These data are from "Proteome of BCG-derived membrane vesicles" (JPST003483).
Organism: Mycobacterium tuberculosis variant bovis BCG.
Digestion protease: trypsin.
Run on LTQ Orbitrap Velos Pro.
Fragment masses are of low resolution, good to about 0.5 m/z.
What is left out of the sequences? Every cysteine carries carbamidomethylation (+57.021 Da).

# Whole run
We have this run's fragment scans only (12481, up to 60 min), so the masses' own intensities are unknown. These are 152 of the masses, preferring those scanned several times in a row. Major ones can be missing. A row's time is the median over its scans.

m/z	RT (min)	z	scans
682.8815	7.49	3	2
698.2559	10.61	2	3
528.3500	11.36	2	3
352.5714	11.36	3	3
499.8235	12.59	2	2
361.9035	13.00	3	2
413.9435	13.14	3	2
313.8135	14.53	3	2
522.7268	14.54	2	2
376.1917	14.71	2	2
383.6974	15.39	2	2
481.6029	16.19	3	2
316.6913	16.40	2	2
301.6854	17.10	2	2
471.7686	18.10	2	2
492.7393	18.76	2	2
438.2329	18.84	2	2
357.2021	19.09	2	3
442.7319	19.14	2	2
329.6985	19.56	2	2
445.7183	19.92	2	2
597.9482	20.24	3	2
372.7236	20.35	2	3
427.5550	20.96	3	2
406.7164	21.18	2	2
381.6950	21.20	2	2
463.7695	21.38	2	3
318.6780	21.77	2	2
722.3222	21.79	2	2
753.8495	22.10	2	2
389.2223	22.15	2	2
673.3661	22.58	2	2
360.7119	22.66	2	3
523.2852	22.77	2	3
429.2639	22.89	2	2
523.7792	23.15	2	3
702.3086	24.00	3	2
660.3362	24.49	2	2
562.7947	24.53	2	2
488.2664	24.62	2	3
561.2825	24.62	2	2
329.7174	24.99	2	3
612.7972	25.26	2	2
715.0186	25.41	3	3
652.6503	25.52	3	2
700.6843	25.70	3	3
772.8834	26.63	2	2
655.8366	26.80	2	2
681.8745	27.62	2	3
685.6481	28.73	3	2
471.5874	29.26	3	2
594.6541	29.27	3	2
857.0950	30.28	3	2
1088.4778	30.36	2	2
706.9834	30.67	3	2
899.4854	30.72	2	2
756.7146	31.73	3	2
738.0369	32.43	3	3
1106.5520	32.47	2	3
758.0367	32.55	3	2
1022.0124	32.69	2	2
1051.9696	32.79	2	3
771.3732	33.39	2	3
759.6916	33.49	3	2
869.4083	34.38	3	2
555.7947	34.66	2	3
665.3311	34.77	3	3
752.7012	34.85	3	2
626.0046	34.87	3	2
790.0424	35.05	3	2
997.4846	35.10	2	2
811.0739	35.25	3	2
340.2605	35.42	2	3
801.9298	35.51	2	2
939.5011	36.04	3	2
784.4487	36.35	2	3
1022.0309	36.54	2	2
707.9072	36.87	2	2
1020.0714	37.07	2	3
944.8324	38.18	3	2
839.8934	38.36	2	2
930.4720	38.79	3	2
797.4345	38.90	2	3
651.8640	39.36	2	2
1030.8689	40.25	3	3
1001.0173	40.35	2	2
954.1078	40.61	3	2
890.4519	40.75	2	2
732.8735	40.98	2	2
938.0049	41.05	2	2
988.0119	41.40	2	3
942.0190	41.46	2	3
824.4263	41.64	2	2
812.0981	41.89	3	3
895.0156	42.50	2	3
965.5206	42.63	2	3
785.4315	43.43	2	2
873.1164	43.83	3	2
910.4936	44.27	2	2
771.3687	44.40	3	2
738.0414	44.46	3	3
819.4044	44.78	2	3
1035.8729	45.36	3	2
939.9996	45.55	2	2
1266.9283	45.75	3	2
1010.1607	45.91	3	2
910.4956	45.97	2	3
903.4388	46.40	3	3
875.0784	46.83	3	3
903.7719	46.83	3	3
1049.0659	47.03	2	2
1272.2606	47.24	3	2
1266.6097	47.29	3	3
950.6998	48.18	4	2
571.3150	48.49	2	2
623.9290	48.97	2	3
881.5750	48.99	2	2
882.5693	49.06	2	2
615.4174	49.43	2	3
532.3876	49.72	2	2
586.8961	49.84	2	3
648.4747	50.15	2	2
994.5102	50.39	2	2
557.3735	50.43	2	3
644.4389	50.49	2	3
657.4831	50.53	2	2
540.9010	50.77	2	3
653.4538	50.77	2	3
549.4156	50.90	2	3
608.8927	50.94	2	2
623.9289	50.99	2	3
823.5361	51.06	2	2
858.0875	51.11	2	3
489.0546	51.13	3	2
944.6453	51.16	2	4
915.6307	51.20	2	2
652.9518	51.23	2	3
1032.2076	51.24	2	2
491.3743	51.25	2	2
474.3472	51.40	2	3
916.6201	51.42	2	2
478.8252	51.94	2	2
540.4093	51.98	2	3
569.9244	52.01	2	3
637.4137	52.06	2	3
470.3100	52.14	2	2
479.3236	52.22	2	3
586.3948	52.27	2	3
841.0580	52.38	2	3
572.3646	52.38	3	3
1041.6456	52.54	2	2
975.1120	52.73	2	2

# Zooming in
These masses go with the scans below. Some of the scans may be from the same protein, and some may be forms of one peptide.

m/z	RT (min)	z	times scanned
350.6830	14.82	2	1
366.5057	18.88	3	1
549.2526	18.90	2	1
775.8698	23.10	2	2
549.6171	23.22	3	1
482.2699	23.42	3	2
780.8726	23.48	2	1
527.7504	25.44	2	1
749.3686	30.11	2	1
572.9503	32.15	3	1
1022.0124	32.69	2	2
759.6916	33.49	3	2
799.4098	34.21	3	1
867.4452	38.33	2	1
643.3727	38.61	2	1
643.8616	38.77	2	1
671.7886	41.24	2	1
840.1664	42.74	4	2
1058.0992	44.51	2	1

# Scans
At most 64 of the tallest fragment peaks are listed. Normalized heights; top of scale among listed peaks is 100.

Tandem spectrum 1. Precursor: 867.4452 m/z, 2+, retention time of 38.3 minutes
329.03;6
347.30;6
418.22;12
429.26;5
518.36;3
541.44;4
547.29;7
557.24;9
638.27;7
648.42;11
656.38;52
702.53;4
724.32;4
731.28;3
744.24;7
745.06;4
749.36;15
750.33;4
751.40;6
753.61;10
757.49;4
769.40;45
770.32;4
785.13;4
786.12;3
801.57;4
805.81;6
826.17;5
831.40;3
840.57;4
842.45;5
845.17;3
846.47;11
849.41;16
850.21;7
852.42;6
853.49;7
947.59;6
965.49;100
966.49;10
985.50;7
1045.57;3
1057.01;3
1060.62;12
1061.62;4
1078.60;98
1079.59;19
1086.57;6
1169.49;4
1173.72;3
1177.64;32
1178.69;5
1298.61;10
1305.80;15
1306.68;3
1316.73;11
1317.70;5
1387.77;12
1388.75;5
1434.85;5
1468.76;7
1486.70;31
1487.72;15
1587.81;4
Proposed peptide: DIAEQVITDTTEAVTK
Estimated confidence: almost certain, 99%
From: histidine kinase (J8J21_17745, A0ABD4Q6G7)
Identified fragments: y3 = 347.30, y4 = 418.22, y5 = 547.29, y6 = 648.42, y7 = 749.36, y9 = 965.49, y10 = 1078.60, y11 = 1177.64, y12 = 1305.80, y13 = 1434.85, y14++ = 753.61, b4 = 429.26, b5 = 557.24, b6 = 656.38, b7 = 769.40, b9 = 985.50, b10 = 1086.57, b12 = 1316.73, b13 = 1387.77, b14 = 1486.70, b15 = 1587.81, y8-H2O = 846.47, y9-H2O = 947.59, y10-H2O = 1060.62, b6-H2O = 638.27, b7-H2O = 751.40, b8-H2O = 852.42, b8-NH3 = 853.49, b11-H2O = 1169.49, b12-H2O = 1298.61, b14-H2O = 1468.76, a8 = 842.45, y7 isotope = 750.33, b7 isotope = 770.32, y9 isotope = 966.49, y10 isotope = 1079.59, y11 isotope = 1178.69, y12 isotope = 1306.68, b12 isotope = 1317.70, b13 isotope = 1388.75

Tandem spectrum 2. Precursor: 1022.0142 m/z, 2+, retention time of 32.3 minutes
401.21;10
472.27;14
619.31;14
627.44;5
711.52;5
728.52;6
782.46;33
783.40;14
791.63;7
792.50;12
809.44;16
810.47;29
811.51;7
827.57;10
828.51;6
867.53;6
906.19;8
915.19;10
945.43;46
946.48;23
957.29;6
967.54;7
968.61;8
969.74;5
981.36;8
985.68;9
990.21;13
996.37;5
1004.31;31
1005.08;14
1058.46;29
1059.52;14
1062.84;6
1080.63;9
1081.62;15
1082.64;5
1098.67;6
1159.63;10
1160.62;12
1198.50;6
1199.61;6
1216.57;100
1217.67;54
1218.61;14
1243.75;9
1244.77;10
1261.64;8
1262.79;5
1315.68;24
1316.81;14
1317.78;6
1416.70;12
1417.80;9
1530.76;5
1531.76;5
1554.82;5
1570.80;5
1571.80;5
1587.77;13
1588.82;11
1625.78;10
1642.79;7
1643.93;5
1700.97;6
Proposed peptide: LTQLGNTVGTLYYM(+15.99)APER
Estimated confidence: almost certain, 99%
From: Serine/threonine-protein kinase PknE (pknE, P9WI77)
Identified fragments: y3 = 401.21, y4 = 472.27, y5 = 619.31, y6 = 782.46, y7 = 945.43, y8 = 1058.46, y9 = 1159.63, y10 = 1216.57, y11 = 1315.68, y12 = 1416.70, y13 = 1530.76, y14 = 1587.77, y15 = 1700.97, y16++ = 915.19, b6 = 627.44, b7 = 728.52, b8 = 827.57, b10 = 985.68, b11 = 1098.67, b12 = 1261.64, b14 = 1571.80, b15 = 1642.79, y10-H2O = 1198.50, y14-NH3 = 1570.80, b7-NH3 = 711.52, b8-H2O = 809.44, b8-NH3 = 810.47, b9-NH3 = 867.53, b10-H2O = 967.54, b10-NH3 = 968.61, b11-H2O = 1080.63, b11-NH3 = 1081.62, b12-H2O = 1243.75, b12-NH3 = 1244.77, b14-NH3 = 1554.82, b15-NH3 = 1625.78, y6 isotope = 783.40, b8-NH3 isotope = 811.51, b8 isotope = 828.51, y7 isotope = 946.48, b10-NH3 isotope = 969.74, y8 isotope = 1059.52, b11-NH3 isotope = 1082.64, y10 isotope = 1217.67, b12 isotope = 1262.79, y11 isotope = 1316.81, y12 isotope = 1417.80, y13 isotope = 1531.76, y14 isotope = 1588.82, b15 isotope = 1643.93

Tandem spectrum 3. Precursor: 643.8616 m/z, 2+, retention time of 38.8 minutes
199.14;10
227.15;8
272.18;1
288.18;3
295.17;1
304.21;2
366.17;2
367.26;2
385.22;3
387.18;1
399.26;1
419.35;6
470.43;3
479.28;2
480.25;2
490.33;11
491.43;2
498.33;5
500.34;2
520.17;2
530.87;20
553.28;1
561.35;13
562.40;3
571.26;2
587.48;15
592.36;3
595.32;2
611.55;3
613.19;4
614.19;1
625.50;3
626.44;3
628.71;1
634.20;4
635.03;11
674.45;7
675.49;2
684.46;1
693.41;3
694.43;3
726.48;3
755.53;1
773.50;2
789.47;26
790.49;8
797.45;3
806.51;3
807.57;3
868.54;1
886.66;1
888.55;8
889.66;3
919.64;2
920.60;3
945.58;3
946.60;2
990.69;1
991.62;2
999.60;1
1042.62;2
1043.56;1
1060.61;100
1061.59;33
Proposed peptide: LIN(+0.98)GVDLAAMLR
Estimated confidence: almost certain, 98%
From: Serine/threonine-protein kinase PknE (pknE, P9WI77)
Identified fragments: y2 = 288.18, y3 = 419.35, y4 = 490.33, y5 = 561.35, y6 = 674.45, y7 = 789.47, y8 = 888.55, y9 = 945.58, y10 = 1060.61, y10++ = 530.87, y11++ = 587.48, b2 = 227.15, b5 = 498.33, b7 = 726.48, b8 = 797.45, b9 = 868.54, b10 = 999.60, a2 = 199.14, a5 = 470.43, p-H2O++ = 635.03, y4 isotope = 491.43, y5 isotope = 562.40, y6 isotope = 675.49, y7 isotope = 790.49, y8 isotope = 889.66, y9 isotope = 946.60, y10 isotope = 1061.59

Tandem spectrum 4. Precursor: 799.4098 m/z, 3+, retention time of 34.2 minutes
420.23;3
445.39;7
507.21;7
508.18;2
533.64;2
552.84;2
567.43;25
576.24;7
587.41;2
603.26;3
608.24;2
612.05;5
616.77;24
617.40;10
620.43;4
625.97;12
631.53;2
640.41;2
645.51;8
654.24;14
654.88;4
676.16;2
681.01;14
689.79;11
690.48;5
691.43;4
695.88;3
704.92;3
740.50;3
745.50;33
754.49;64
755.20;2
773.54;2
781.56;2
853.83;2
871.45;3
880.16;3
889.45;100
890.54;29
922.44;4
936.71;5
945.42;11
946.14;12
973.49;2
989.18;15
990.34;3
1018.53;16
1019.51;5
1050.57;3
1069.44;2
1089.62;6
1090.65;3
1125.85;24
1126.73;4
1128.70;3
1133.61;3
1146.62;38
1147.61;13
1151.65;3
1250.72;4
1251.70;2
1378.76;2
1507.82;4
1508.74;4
Proposed peptide: TDAELAHLAQTVGAEPTAISCIK
Estimated confidence: almost certain, 99%
From: Serine/threonine-protein kinase PknE (pknE, P9WI77)
Identified fragments: y3 = 420.23, y4 = 507.21, y5 = 620.43, y8 = 889.45, y8++ = 445.39, y9 = 1018.53, y10 = 1089.62, y11 = 1146.62, y15++ = 773.54, b9 = 922.44, b10 = 1050.57, b11 = 1151.65, b11++ = 576.24, b12 = 1250.72, b12++ = 625.97, b13++ = 654.24, b14 = 1378.76, b14++ = 689.79, b15 = 1507.82, b15++ = 754.49, b19++ = 945.42, b20++ = 989.18, b22++ = 1125.85, y8-H2O = 871.45, b11-H2O++ = 567.43, b12-H2O++ = 616.77, b14-H2O++ = 681.01, b15-H2O++ = 745.50, y4 isotope = 508.18, y8 isotope = 890.54, y9 isotope = 1019.51, y11 isotope = 1147.61, b12 isotope = 1251.70, b15 isotope = 1508.74

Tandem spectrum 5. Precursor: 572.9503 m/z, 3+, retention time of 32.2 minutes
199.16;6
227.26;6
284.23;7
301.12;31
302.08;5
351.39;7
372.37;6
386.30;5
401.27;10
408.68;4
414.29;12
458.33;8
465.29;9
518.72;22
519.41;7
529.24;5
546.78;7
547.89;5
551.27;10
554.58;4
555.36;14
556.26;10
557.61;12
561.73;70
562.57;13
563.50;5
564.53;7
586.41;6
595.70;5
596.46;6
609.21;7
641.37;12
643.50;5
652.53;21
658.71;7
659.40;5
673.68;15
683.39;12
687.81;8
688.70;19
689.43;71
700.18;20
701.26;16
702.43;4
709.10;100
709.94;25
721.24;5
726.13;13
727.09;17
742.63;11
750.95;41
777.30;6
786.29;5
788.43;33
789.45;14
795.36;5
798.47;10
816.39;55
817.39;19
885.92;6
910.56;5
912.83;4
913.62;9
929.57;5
Proposed peptide: YHLLNFLDDQSHSK
Estimated confidence: almost certain, 99%
From: Serine/threonine-protein kinase PknE (pknE, P9WI77)
Identified fragments: y4 = 458.33, y5 = 586.41, y7 = 816.39, y7++ = 408.68, y8 = 929.57, y8++ = 465.29, y10++ = 595.70, y11++ = 652.53, y12++ = 709.10, b2 = 301.12, b3 = 414.29, b5 = 641.37, b6 = 788.43, b12++ = 742.63, y6-H2O = 683.39, a3 = 386.30, b6 isotope = 789.45, y7 isotope = 817.39

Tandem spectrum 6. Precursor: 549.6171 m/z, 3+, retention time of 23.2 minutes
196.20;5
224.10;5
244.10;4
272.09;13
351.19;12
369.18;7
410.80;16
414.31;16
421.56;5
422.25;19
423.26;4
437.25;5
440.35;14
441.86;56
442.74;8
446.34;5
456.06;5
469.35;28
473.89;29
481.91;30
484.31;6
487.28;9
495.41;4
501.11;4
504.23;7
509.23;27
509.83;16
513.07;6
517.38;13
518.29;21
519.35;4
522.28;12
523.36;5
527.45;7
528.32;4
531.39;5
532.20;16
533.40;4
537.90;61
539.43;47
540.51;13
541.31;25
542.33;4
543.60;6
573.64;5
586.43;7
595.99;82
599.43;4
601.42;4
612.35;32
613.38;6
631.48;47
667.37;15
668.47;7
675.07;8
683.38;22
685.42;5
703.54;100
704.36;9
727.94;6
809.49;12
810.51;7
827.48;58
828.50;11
Proposed peptide: QIGSALDAAHAAGATHR
Estimated confidence: almost certain, 99%
From: Serine/threonine-protein kinase PknE (pknE, P9WI77)
Identified fragments: y4 = 484.31, y5 = 541.31, y6 = 612.35, y7 = 683.38, y8++ = 410.80, y9++ = 446.34, y10++ = 481.91, y11++ = 539.43, y12++ = 595.99, y13++ = 631.48, y14++ = 675.07, y15++ = 703.54, y15+++ = 469.35, b7 = 685.42, b9 = 827.48, b9++ = 414.31, b11++ = 518.29, b4-NH3 = 369.18, b7-H2O = 667.37, b9-H2O = 809.49, b10-H2O++ = 473.89, y5 isotope = 542.33, y6 isotope = 613.38, b9-H2O isotope = 810.51, b9 isotope = 828.50

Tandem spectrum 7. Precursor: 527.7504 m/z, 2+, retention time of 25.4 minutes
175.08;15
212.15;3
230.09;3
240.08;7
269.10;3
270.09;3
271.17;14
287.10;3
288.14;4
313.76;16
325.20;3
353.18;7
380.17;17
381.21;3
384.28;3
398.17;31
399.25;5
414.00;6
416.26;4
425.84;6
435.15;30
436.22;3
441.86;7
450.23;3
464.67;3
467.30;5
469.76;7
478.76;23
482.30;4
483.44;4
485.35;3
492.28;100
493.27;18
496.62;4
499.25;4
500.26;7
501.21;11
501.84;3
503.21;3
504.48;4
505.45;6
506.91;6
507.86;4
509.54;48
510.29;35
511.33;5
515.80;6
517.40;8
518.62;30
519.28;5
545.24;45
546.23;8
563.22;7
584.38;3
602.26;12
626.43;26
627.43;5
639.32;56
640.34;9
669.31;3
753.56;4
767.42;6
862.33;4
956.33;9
Proposed peptide: EGTQFGPYR
Estimated confidence: almost certain, 99%
From: Serine/threonine-protein kinase PknE (pknE, P9WI77)
Identified fragments: y1 = 175.08, y3 = 435.15, y4 = 492.28, y5 = 639.32, y6 = 767.42, b3 = 288.14, b4 = 416.26, b5 = 563.22, b4-H2O = 398.17, b5-H2O = 545.24, b6-H2O = 602.26, b8-H2O = 862.33, p-H2O++ = 518.62, y3 isotope = 436.22, y4 isotope = 493.27, y5 isotope = 640.34

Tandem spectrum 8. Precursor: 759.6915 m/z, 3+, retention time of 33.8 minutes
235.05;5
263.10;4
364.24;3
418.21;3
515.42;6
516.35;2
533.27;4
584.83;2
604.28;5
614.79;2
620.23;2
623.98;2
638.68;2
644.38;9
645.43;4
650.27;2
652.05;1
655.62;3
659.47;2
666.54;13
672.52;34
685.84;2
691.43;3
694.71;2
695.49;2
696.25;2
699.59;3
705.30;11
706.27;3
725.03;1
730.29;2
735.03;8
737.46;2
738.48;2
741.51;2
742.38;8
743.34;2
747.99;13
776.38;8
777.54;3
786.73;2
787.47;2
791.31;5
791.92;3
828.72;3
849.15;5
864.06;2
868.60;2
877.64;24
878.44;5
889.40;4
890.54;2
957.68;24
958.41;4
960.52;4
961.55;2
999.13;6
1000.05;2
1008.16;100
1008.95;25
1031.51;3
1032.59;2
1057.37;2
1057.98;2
Proposed peptide: YVTCGDLSAAAHAALATADQDR
Estimated confidence: almost certain, 99%
From: Serine/threonine-protein kinase PknE (pknE, P9WI77)
Identified fragments: y3 = 418.21, y4 = 533.27, y5 = 604.28, y6 = 705.30, y7 = 776.38, y8 = 889.40, y9 = 960.52, y10 = 1031.51, y11++ = 584.83, y14++ = 691.43, y15++ = 735.03, y17++ = 849.15, y18++ = 877.64, y19++ = 957.68, y20++ = 1008.16, y20+++ = 672.52, b2 = 263.10, b3 = 364.24, b12++ = 623.98, b13++ = 659.47, y20-H2O+++ = 666.54, b15-H2O++ = 742.38, y6 isotope = 706.27, y7 isotope = 777.54, y8 isotope = 890.54, y9 isotope = 961.55, y10 isotope = 1032.59

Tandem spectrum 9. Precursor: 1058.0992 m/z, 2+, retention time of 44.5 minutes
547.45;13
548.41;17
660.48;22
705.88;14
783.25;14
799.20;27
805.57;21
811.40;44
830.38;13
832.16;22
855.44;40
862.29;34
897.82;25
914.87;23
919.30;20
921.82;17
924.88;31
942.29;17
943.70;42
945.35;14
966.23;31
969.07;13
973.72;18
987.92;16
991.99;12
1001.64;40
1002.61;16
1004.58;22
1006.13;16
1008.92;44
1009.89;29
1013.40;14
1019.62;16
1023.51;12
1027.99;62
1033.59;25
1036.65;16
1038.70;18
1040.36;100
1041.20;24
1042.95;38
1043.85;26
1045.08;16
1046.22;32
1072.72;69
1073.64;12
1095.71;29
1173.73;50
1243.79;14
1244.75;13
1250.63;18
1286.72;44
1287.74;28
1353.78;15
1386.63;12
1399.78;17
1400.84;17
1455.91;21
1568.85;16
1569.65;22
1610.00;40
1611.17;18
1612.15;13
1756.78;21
Proposed peptide: VTAYAPLLLTAQNVIDASVR
Estimated confidence: highly likely, 90%
From: histidine kinase (J8J21_17745, A0ABD4Q6G7)
Identified fragments: y5 = 547.45, y6 = 660.48, y9 = 1001.64, y10 = 1072.72, y11 = 1173.73, y12 = 1286.72, y13 = 1399.78, y15 = 1610.00, y15++ = 805.57, y19++ = 1008.92, b14 = 1455.91, b15 = 1568.85, y9 isotope = 1002.61, y10 isotope = 1073.64, y12 isotope = 1287.74, y13 isotope = 1400.84, y15 isotope = 1611.17

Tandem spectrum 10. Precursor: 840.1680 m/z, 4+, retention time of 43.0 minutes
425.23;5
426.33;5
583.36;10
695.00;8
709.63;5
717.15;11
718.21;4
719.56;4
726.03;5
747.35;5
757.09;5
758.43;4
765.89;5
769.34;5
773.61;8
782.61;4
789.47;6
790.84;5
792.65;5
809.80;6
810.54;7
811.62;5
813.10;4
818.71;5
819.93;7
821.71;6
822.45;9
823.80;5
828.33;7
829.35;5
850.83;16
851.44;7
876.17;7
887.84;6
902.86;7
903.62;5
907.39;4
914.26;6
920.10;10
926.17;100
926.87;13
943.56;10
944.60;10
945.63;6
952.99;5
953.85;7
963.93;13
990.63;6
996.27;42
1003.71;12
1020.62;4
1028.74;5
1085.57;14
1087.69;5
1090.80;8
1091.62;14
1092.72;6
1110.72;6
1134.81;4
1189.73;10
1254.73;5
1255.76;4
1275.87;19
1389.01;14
Proposed peptide: AGDEPIPEPLAVYTTEEIGQVAHAVDELHTR
Estimated confidence: highly likely, 90%
From: histidine kinase (J8J21_17745, A0ABD4Q6G7)
Identified fragments: y13++ = 717.15, y14++ = 773.61, y17++ = 952.99, y18++ = 1003.71, y20++ = 1134.81, y23+++ = 850.83, y25+++ = 926.17, y27+++ = 996.27, b6 = 583.36, b12 = 1189.73, y7-H2O = 851.44, y25-H2O+++ = 920.10, b18++ or y26+++ = 963.93

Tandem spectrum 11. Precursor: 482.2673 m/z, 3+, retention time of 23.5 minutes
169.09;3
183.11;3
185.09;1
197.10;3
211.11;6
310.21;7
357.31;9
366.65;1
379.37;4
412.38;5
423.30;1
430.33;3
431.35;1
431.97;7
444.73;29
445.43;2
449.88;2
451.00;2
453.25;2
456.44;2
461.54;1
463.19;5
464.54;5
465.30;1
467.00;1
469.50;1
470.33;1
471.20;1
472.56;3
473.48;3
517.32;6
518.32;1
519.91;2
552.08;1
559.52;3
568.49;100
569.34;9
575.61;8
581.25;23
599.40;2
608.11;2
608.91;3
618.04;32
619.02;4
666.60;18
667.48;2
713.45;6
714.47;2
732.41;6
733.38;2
Proposed peptide: LPVPSTHPVSPGTR
Estimated confidence: almost certain, 99%
From: Serine/threonine-protein kinase PknE (pknE, P9WI77)
Identified fragments: y4 = 430.33, y5 = 517.32, y7 = 713.45, y7++ = 357.31, y10++ = 519.91, y11++ = 568.49, y12++ = 618.04, y13++ = 666.60, y13+++ = 444.73, b2 = 211.11, b3 = 310.21, b7 = 732.41, a2 = 183.11, y4 isotope = 431.35, y5 isotope = 518.32, b7 isotope = 733.38

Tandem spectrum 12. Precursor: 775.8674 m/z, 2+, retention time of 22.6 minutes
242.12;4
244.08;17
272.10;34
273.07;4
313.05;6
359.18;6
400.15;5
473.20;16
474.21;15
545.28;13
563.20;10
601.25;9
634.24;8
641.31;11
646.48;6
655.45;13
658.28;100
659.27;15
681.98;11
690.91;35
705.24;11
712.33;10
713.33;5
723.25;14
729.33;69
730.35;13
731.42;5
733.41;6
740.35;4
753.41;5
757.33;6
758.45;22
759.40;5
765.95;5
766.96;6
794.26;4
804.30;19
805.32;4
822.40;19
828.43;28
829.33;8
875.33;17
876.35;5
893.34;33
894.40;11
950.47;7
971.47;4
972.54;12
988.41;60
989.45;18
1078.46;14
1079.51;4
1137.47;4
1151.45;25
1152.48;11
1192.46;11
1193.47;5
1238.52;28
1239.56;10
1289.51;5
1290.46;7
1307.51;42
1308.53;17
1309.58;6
Proposed peptide: AVAASYCVAGQNDPK
Estimated confidence: almost certain, 99%
From: Serine/threonine-protein kinase PknE (pknE, P9WI77)
Identified fragments: y2 = 244.08, y3 = 359.18, y4 = 473.20, y5 = 601.25, y6 = 658.28, y7 = 729.33, y8 = 828.43, y9 = 988.41, y10 = 1151.45, y11 = 1238.52, y12++ = 655.45, y13++ = 690.91, y14++ = 740.35, b3 = 242.12, b4 = 313.05, b5 = 400.15, b6 = 563.20, b7 = 723.25, b8 = 822.40, b9 = 893.34, b10 = 950.47, b11 = 1078.46, b12 = 1192.46, b13 = 1307.51, y6-NH3 = 641.31, y7-NH3 = 712.33, y9-NH3 = 971.47, y13-H2O++ = 681.98, b6-H2O = 545.28, b7-H2O = 705.24, b8-H2O = 804.30, b9-H2O = 875.33, b13-H2O = 1289.51, b13-NH3 = 1290.46, a8 = 794.26, p-H2O++ = 766.96, y6 isotope = 659.27, y7-NH3 isotope = 713.33, y7 isotope = 730.35, y8 isotope = 829.33, b9-H2O isotope = 876.35, b9 isotope = 894.40, y9 isotope = 989.45, b11 isotope = 1079.51, y10 isotope = 1152.48, b12 isotope = 1193.47, y11 isotope = 1239.56, b13 isotope = 1308.53

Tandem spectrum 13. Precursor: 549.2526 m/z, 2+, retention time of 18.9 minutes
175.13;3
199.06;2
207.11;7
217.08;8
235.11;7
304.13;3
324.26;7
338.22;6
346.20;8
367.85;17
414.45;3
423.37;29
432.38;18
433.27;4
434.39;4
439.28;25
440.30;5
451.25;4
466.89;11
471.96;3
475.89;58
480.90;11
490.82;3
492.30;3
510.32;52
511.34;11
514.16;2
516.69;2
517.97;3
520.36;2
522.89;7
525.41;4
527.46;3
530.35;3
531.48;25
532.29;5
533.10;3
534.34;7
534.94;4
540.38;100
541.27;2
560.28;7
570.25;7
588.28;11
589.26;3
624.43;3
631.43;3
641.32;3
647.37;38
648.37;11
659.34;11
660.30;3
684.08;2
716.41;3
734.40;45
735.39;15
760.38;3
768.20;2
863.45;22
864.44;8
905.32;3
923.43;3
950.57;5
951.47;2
Proposed peptide: FSESHATYR
Estimated confidence: almost certain, 99%
From: Serine/threonine-protein kinase PknE (pknE, P9WI77)
Identified fragments: y1 = 175.13, y2 = 338.22, y3 = 439.28, y4 = 510.32, y5 = 647.37, y5++ = 324.26, y6 = 734.40, y6++ = 367.85, y7 = 863.45, y7++ = 432.38, y8 = 950.57, y8++ = 475.89, b2 = 235.11, b4 = 451.25, b5 = 588.28, b6 = 659.34, b7 = 760.38, b8 = 923.43, y4-H2O = 492.30, y6-H2O = 716.41, y8-H2O++ = 466.89, b2-H2O = 217.08, b3-H2O = 346.20, b5-H2O = 570.25, b6-H2O = 641.32, a2 = 207.11, a5 = 560.28, p-H2O++ = 540.38, y3 isotope = 440.30, y4 isotope = 511.34, b5 isotope = 589.26, y5 isotope = 648.37, b6 isotope = 660.30, y6 isotope = 735.39, y7 isotope = 864.44, y8 isotope = 951.47

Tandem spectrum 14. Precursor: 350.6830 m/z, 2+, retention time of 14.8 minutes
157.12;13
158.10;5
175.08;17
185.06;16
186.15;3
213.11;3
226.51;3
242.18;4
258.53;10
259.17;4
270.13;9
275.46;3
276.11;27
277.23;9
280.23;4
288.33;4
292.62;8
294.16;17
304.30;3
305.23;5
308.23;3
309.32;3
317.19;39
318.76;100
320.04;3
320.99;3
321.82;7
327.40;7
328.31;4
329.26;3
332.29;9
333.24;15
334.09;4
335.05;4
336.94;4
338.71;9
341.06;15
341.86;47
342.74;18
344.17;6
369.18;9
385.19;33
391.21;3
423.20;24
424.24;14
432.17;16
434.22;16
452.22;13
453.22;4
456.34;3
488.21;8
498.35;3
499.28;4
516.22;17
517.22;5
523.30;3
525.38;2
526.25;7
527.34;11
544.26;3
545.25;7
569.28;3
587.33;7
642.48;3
Proposed peptide: unassigned

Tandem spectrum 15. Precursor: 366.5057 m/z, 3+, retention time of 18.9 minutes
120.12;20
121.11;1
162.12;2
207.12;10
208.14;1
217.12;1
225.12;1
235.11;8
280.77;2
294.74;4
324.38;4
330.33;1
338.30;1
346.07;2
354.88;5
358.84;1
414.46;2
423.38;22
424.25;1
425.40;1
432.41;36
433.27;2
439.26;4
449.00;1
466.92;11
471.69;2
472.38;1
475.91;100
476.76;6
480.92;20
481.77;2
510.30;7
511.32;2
Same neutral mass as scan 13, at another charge and at about the same time. The peaks in common include scan 13's b2, y3, y4, y5++, y7++ and y8++.
Proposed peptide: FSESHATYR
Estimated confidence: almost certain, 99%
From: Serine/threonine-protein kinase PknE (pknE, P9WI77)
Identified fragments: y3 = 439.26, y4 = 510.30, y5++ = 324.38, y7++ = 432.41, y8++ = 475.91, b2 = 235.11, b5++ = 294.74, y7-H2O++ = 423.38, y8-H2O++ = 466.92, a2 = 207.12, imm(F) = 120.12, y4 isotope = 511.32

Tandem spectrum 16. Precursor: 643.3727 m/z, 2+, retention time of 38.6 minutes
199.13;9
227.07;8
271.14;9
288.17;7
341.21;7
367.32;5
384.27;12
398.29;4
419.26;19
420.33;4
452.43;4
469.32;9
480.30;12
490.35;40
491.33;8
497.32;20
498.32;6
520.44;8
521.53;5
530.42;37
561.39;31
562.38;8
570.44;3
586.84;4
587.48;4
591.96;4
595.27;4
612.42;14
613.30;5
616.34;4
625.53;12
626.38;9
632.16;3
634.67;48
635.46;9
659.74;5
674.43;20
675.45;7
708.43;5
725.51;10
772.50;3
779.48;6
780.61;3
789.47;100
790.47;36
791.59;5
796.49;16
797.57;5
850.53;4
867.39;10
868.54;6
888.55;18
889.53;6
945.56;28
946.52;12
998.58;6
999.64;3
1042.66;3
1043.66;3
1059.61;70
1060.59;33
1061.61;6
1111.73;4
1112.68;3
Against scan 3, this peptide measures about 0.98 Da lighter. The peaks in common include that scan's y3, y4, y5, y6, y7, y8, y9 and y10++.
Proposed peptide: LINGVDLAAMLR
Estimated confidence: almost certain, 99%
From: Serine/threonine-protein kinase PknE (pknE, P9WI77)
Identified fragments: y2 = 288.17, y3 = 419.26, y4 = 490.35, y5 = 561.39, y6 = 674.43, y7 = 789.47, y8 = 888.55, y9 = 945.56, y10 = 1059.61, y10++ = 530.42, y11++ = 586.84, b2 = 227.07, b3 = 341.21, b4 = 398.29, b5 = 497.32, b6 = 612.42, b7 = 725.51, b8 = 796.49, b9 = 867.39, b10 = 998.58, b11 = 1111.73, y2-NH3 = 271.14, y7-NH3 = 772.50, y10-NH3 = 1042.66, b5-NH3 = 480.30, b6-NH3 = 595.27, b7-NH3 = 708.43, b8-NH3 = 779.48, b9-NH3 = 850.53, a2 = 199.13, a5 = 469.32, p-H2O++ = 634.67, y3 isotope = 420.33, y4 isotope = 491.33, b5 isotope = 498.32, y5 isotope = 562.38, b6 isotope = 613.30, y6 isotope = 675.45, b8-NH3 isotope = 780.61, y7 isotope = 790.47, b8 isotope = 797.57, b9 isotope = 868.54, y8 isotope = 889.53, y9 isotope = 946.52, b10 isotope = 999.64, y10 isotope = 1060.59, b11 isotope = 1112.68

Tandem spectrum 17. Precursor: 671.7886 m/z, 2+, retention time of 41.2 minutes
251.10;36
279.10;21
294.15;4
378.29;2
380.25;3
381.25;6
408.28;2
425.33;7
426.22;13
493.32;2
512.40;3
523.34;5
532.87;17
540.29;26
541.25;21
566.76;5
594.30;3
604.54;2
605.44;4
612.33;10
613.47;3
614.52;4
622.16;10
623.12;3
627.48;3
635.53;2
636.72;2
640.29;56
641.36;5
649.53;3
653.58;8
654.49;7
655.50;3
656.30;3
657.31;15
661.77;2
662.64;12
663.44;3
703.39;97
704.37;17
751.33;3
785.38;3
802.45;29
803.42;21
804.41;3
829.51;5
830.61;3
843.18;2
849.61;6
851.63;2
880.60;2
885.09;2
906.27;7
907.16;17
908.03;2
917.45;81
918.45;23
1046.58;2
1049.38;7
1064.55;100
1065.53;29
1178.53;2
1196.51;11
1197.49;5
Proposed peptide: DYFDVYDMFK
Estimated confidence: almost certain, 99%
From: Epoxide hydrolase EphG (ephG, O33283)
Identified fragments: y2 = 294.15, y3 = 425.33, y4 = 540.29, y5 = 703.39, y6 = 802.45, y7 = 917.45, y8 = 1064.55, y8++ = 532.87, y9++ = 614.52, b2 = 279.10, b3 = 426.22, b4 = 541.25, b5 = 640.29, b6 = 803.42, b7 = 918.45, b8 = 1049.38, b9 = 1196.51, y8-H2O = 1046.58, b5-H2O = 622.16, b9-H2O = 1178.53, a2 = 251.10, a5 = 612.33, p-H2O++ = 662.64, b5-H2O isotope = 623.12, b5 isotope = 641.36, y5 isotope = 704.37, b6 isotope = 804.41, y8 isotope = 1065.53, b9 isotope = 1197.49

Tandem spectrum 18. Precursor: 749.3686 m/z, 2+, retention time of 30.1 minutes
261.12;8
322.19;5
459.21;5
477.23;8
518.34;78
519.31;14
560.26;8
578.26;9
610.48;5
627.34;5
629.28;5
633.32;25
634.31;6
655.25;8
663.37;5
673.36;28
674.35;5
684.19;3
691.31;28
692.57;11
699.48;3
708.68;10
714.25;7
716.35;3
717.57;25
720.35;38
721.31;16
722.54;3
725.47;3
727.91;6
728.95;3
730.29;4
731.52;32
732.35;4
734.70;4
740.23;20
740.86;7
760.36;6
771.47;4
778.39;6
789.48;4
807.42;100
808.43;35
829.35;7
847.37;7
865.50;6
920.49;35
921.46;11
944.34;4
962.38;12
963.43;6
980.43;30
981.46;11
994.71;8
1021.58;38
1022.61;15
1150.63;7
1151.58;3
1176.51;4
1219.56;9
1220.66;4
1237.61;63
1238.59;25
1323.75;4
Proposed peptide: LM(+15.99)SETLSSDPVFR
Estimated confidence: almost certain, 99%
From: Serine/threonine-protein kinase PknE (pknE, P9WI77)
Identified fragments: y2 = 322.19, y4 = 518.34, y5 = 633.32, y6 = 720.35, y7 = 807.42, y8 = 920.49, y9 = 1021.58, y10 = 1150.63, y11 = 1237.61, b2 = 261.12, b4 = 477.23, b5 = 578.26, b6 = 691.31, b7 = 778.39, b8 = 865.50, b9 = 980.43, b11 = 1176.51, b12 = 1323.75, y7-H2O = 789.48, y11-H2O = 1219.56, b4-H2O = 459.21, b5-H2O = 560.26, b6-H2O = 673.36, b7-H2O = 760.36, b8-H2O = 847.37, b9-H2O = 962.38, a6 = 663.37, p-H2O++ = 740.23, y4 isotope = 519.31, y5 isotope = 634.31, y6 isotope = 721.31, y7 isotope = 808.43, y8 isotope = 921.46, b9 isotope = 981.46, y9 isotope = 1022.61, y10 isotope = 1151.58, y11 isotope = 1238.59

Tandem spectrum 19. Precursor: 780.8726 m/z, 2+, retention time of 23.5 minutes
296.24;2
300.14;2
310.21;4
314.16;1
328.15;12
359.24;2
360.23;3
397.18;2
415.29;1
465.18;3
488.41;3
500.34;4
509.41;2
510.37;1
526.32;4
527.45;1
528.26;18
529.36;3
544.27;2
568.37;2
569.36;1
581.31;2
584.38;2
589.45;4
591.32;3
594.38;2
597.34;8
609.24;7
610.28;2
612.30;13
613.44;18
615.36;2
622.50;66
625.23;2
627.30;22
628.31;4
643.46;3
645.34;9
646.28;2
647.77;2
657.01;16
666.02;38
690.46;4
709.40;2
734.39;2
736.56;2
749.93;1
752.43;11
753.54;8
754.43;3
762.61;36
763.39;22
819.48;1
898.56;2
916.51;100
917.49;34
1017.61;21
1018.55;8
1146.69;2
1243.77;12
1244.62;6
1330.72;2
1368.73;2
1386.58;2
Proposed peptide: ETSPETPETTEAIR
Estimated confidence: almost certain, 99%
From: Epoxide hydrolase EphG (ephG, O33283)
Identified fragments: y4 = 488.41, y5 = 589.45, y6 = 690.46, y8 = 916.51, y9 = 1017.61, y9++ = 509.41, y11 = 1243.77, y11++ = 622.50, y12++ = 666.02, b4 = 415.29, b5 = 544.27, b6 = 645.34, y8-H2O = 898.56, y9-H2O++ = 500.34, y11-H2O++ = 613.44, y12-H2O++ = 657.01, b3-H2O = 300.14, b5-H2O = 526.32, b6-H2O = 627.30, b13-H2O = 1368.73, b5-H2O isotope = 527.45, b6 isotope = 646.28, y8 isotope = 917.49, y9 isotope = 1018.55, y11 isotope = 1244.62

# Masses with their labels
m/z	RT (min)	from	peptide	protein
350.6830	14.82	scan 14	unlabelled	-
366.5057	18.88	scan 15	FSESHATYR	pknE
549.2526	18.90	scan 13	FSESHATYR	pknE
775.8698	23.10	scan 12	AVAASYCVAGQNDPK	pknE
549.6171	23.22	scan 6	QIGSALDAAHAAGATHR	pknE
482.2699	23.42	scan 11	LPVPSTHPVSPGTR	pknE
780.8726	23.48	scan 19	ETSPETPETTEAIR	ephG
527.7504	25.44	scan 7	EGTQFGPYR	pknE
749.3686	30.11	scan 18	LM(+15.99)SETLSSDPVFR	pknE
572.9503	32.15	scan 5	YHLLNFLDDQSHSK	pknE
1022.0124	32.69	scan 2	LTQLGNTVGTLYYM(+15.99)APER	pknE
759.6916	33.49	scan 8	YVTCGDLSAAAHAALATADQDR	pknE
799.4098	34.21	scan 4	TDAELAHLAQTVGAEPTAISCIK	pknE
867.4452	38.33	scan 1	DIAEQVITDTTEAVTK	histidine kinase (A0ABD4Q6G7)
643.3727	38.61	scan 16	LINGVDLAAMLR	pknE
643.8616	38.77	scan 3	LIN(+0.98)GVDLAAMLR	pknE
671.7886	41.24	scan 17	DYFDVYDMFK	ephG
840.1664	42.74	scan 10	AGDEPIPEPLAVYTTEEIGQVAHAVDELHTR	histidine kinase (A0ABD4Q6G7)
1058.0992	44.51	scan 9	VTAYAPLLLTAQNVIDASVR	histidine kinase (A0ABD4Q6G7)

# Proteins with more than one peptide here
- Scans 1, 9 and 10: 3 peptides of histidine kinase (J8J21_17745, A0ABD4Q6G7). These scans cover residues 165-184, 290-305 and 371-401 of its 876 residues.
- Scans 2, 3, 4, 5, 6, 7, 8, 11, 12, 13, 15, 16 and 18: 11 peptides of Serine/threonine-protein kinase PknE (pknE, P9WI77). These scans cover residues 9-17, 46-58, 95-106, 122-138, 169-195, 261-282, 295-308, 436-449, 455-469 and 494-516 of its 566 residues.
- Scans 17 and 19: 2 peptides of Epoxide hydrolase EphG (ephG, O33283). These scans cover residues 6-19 and 122-131 of its 149 residues.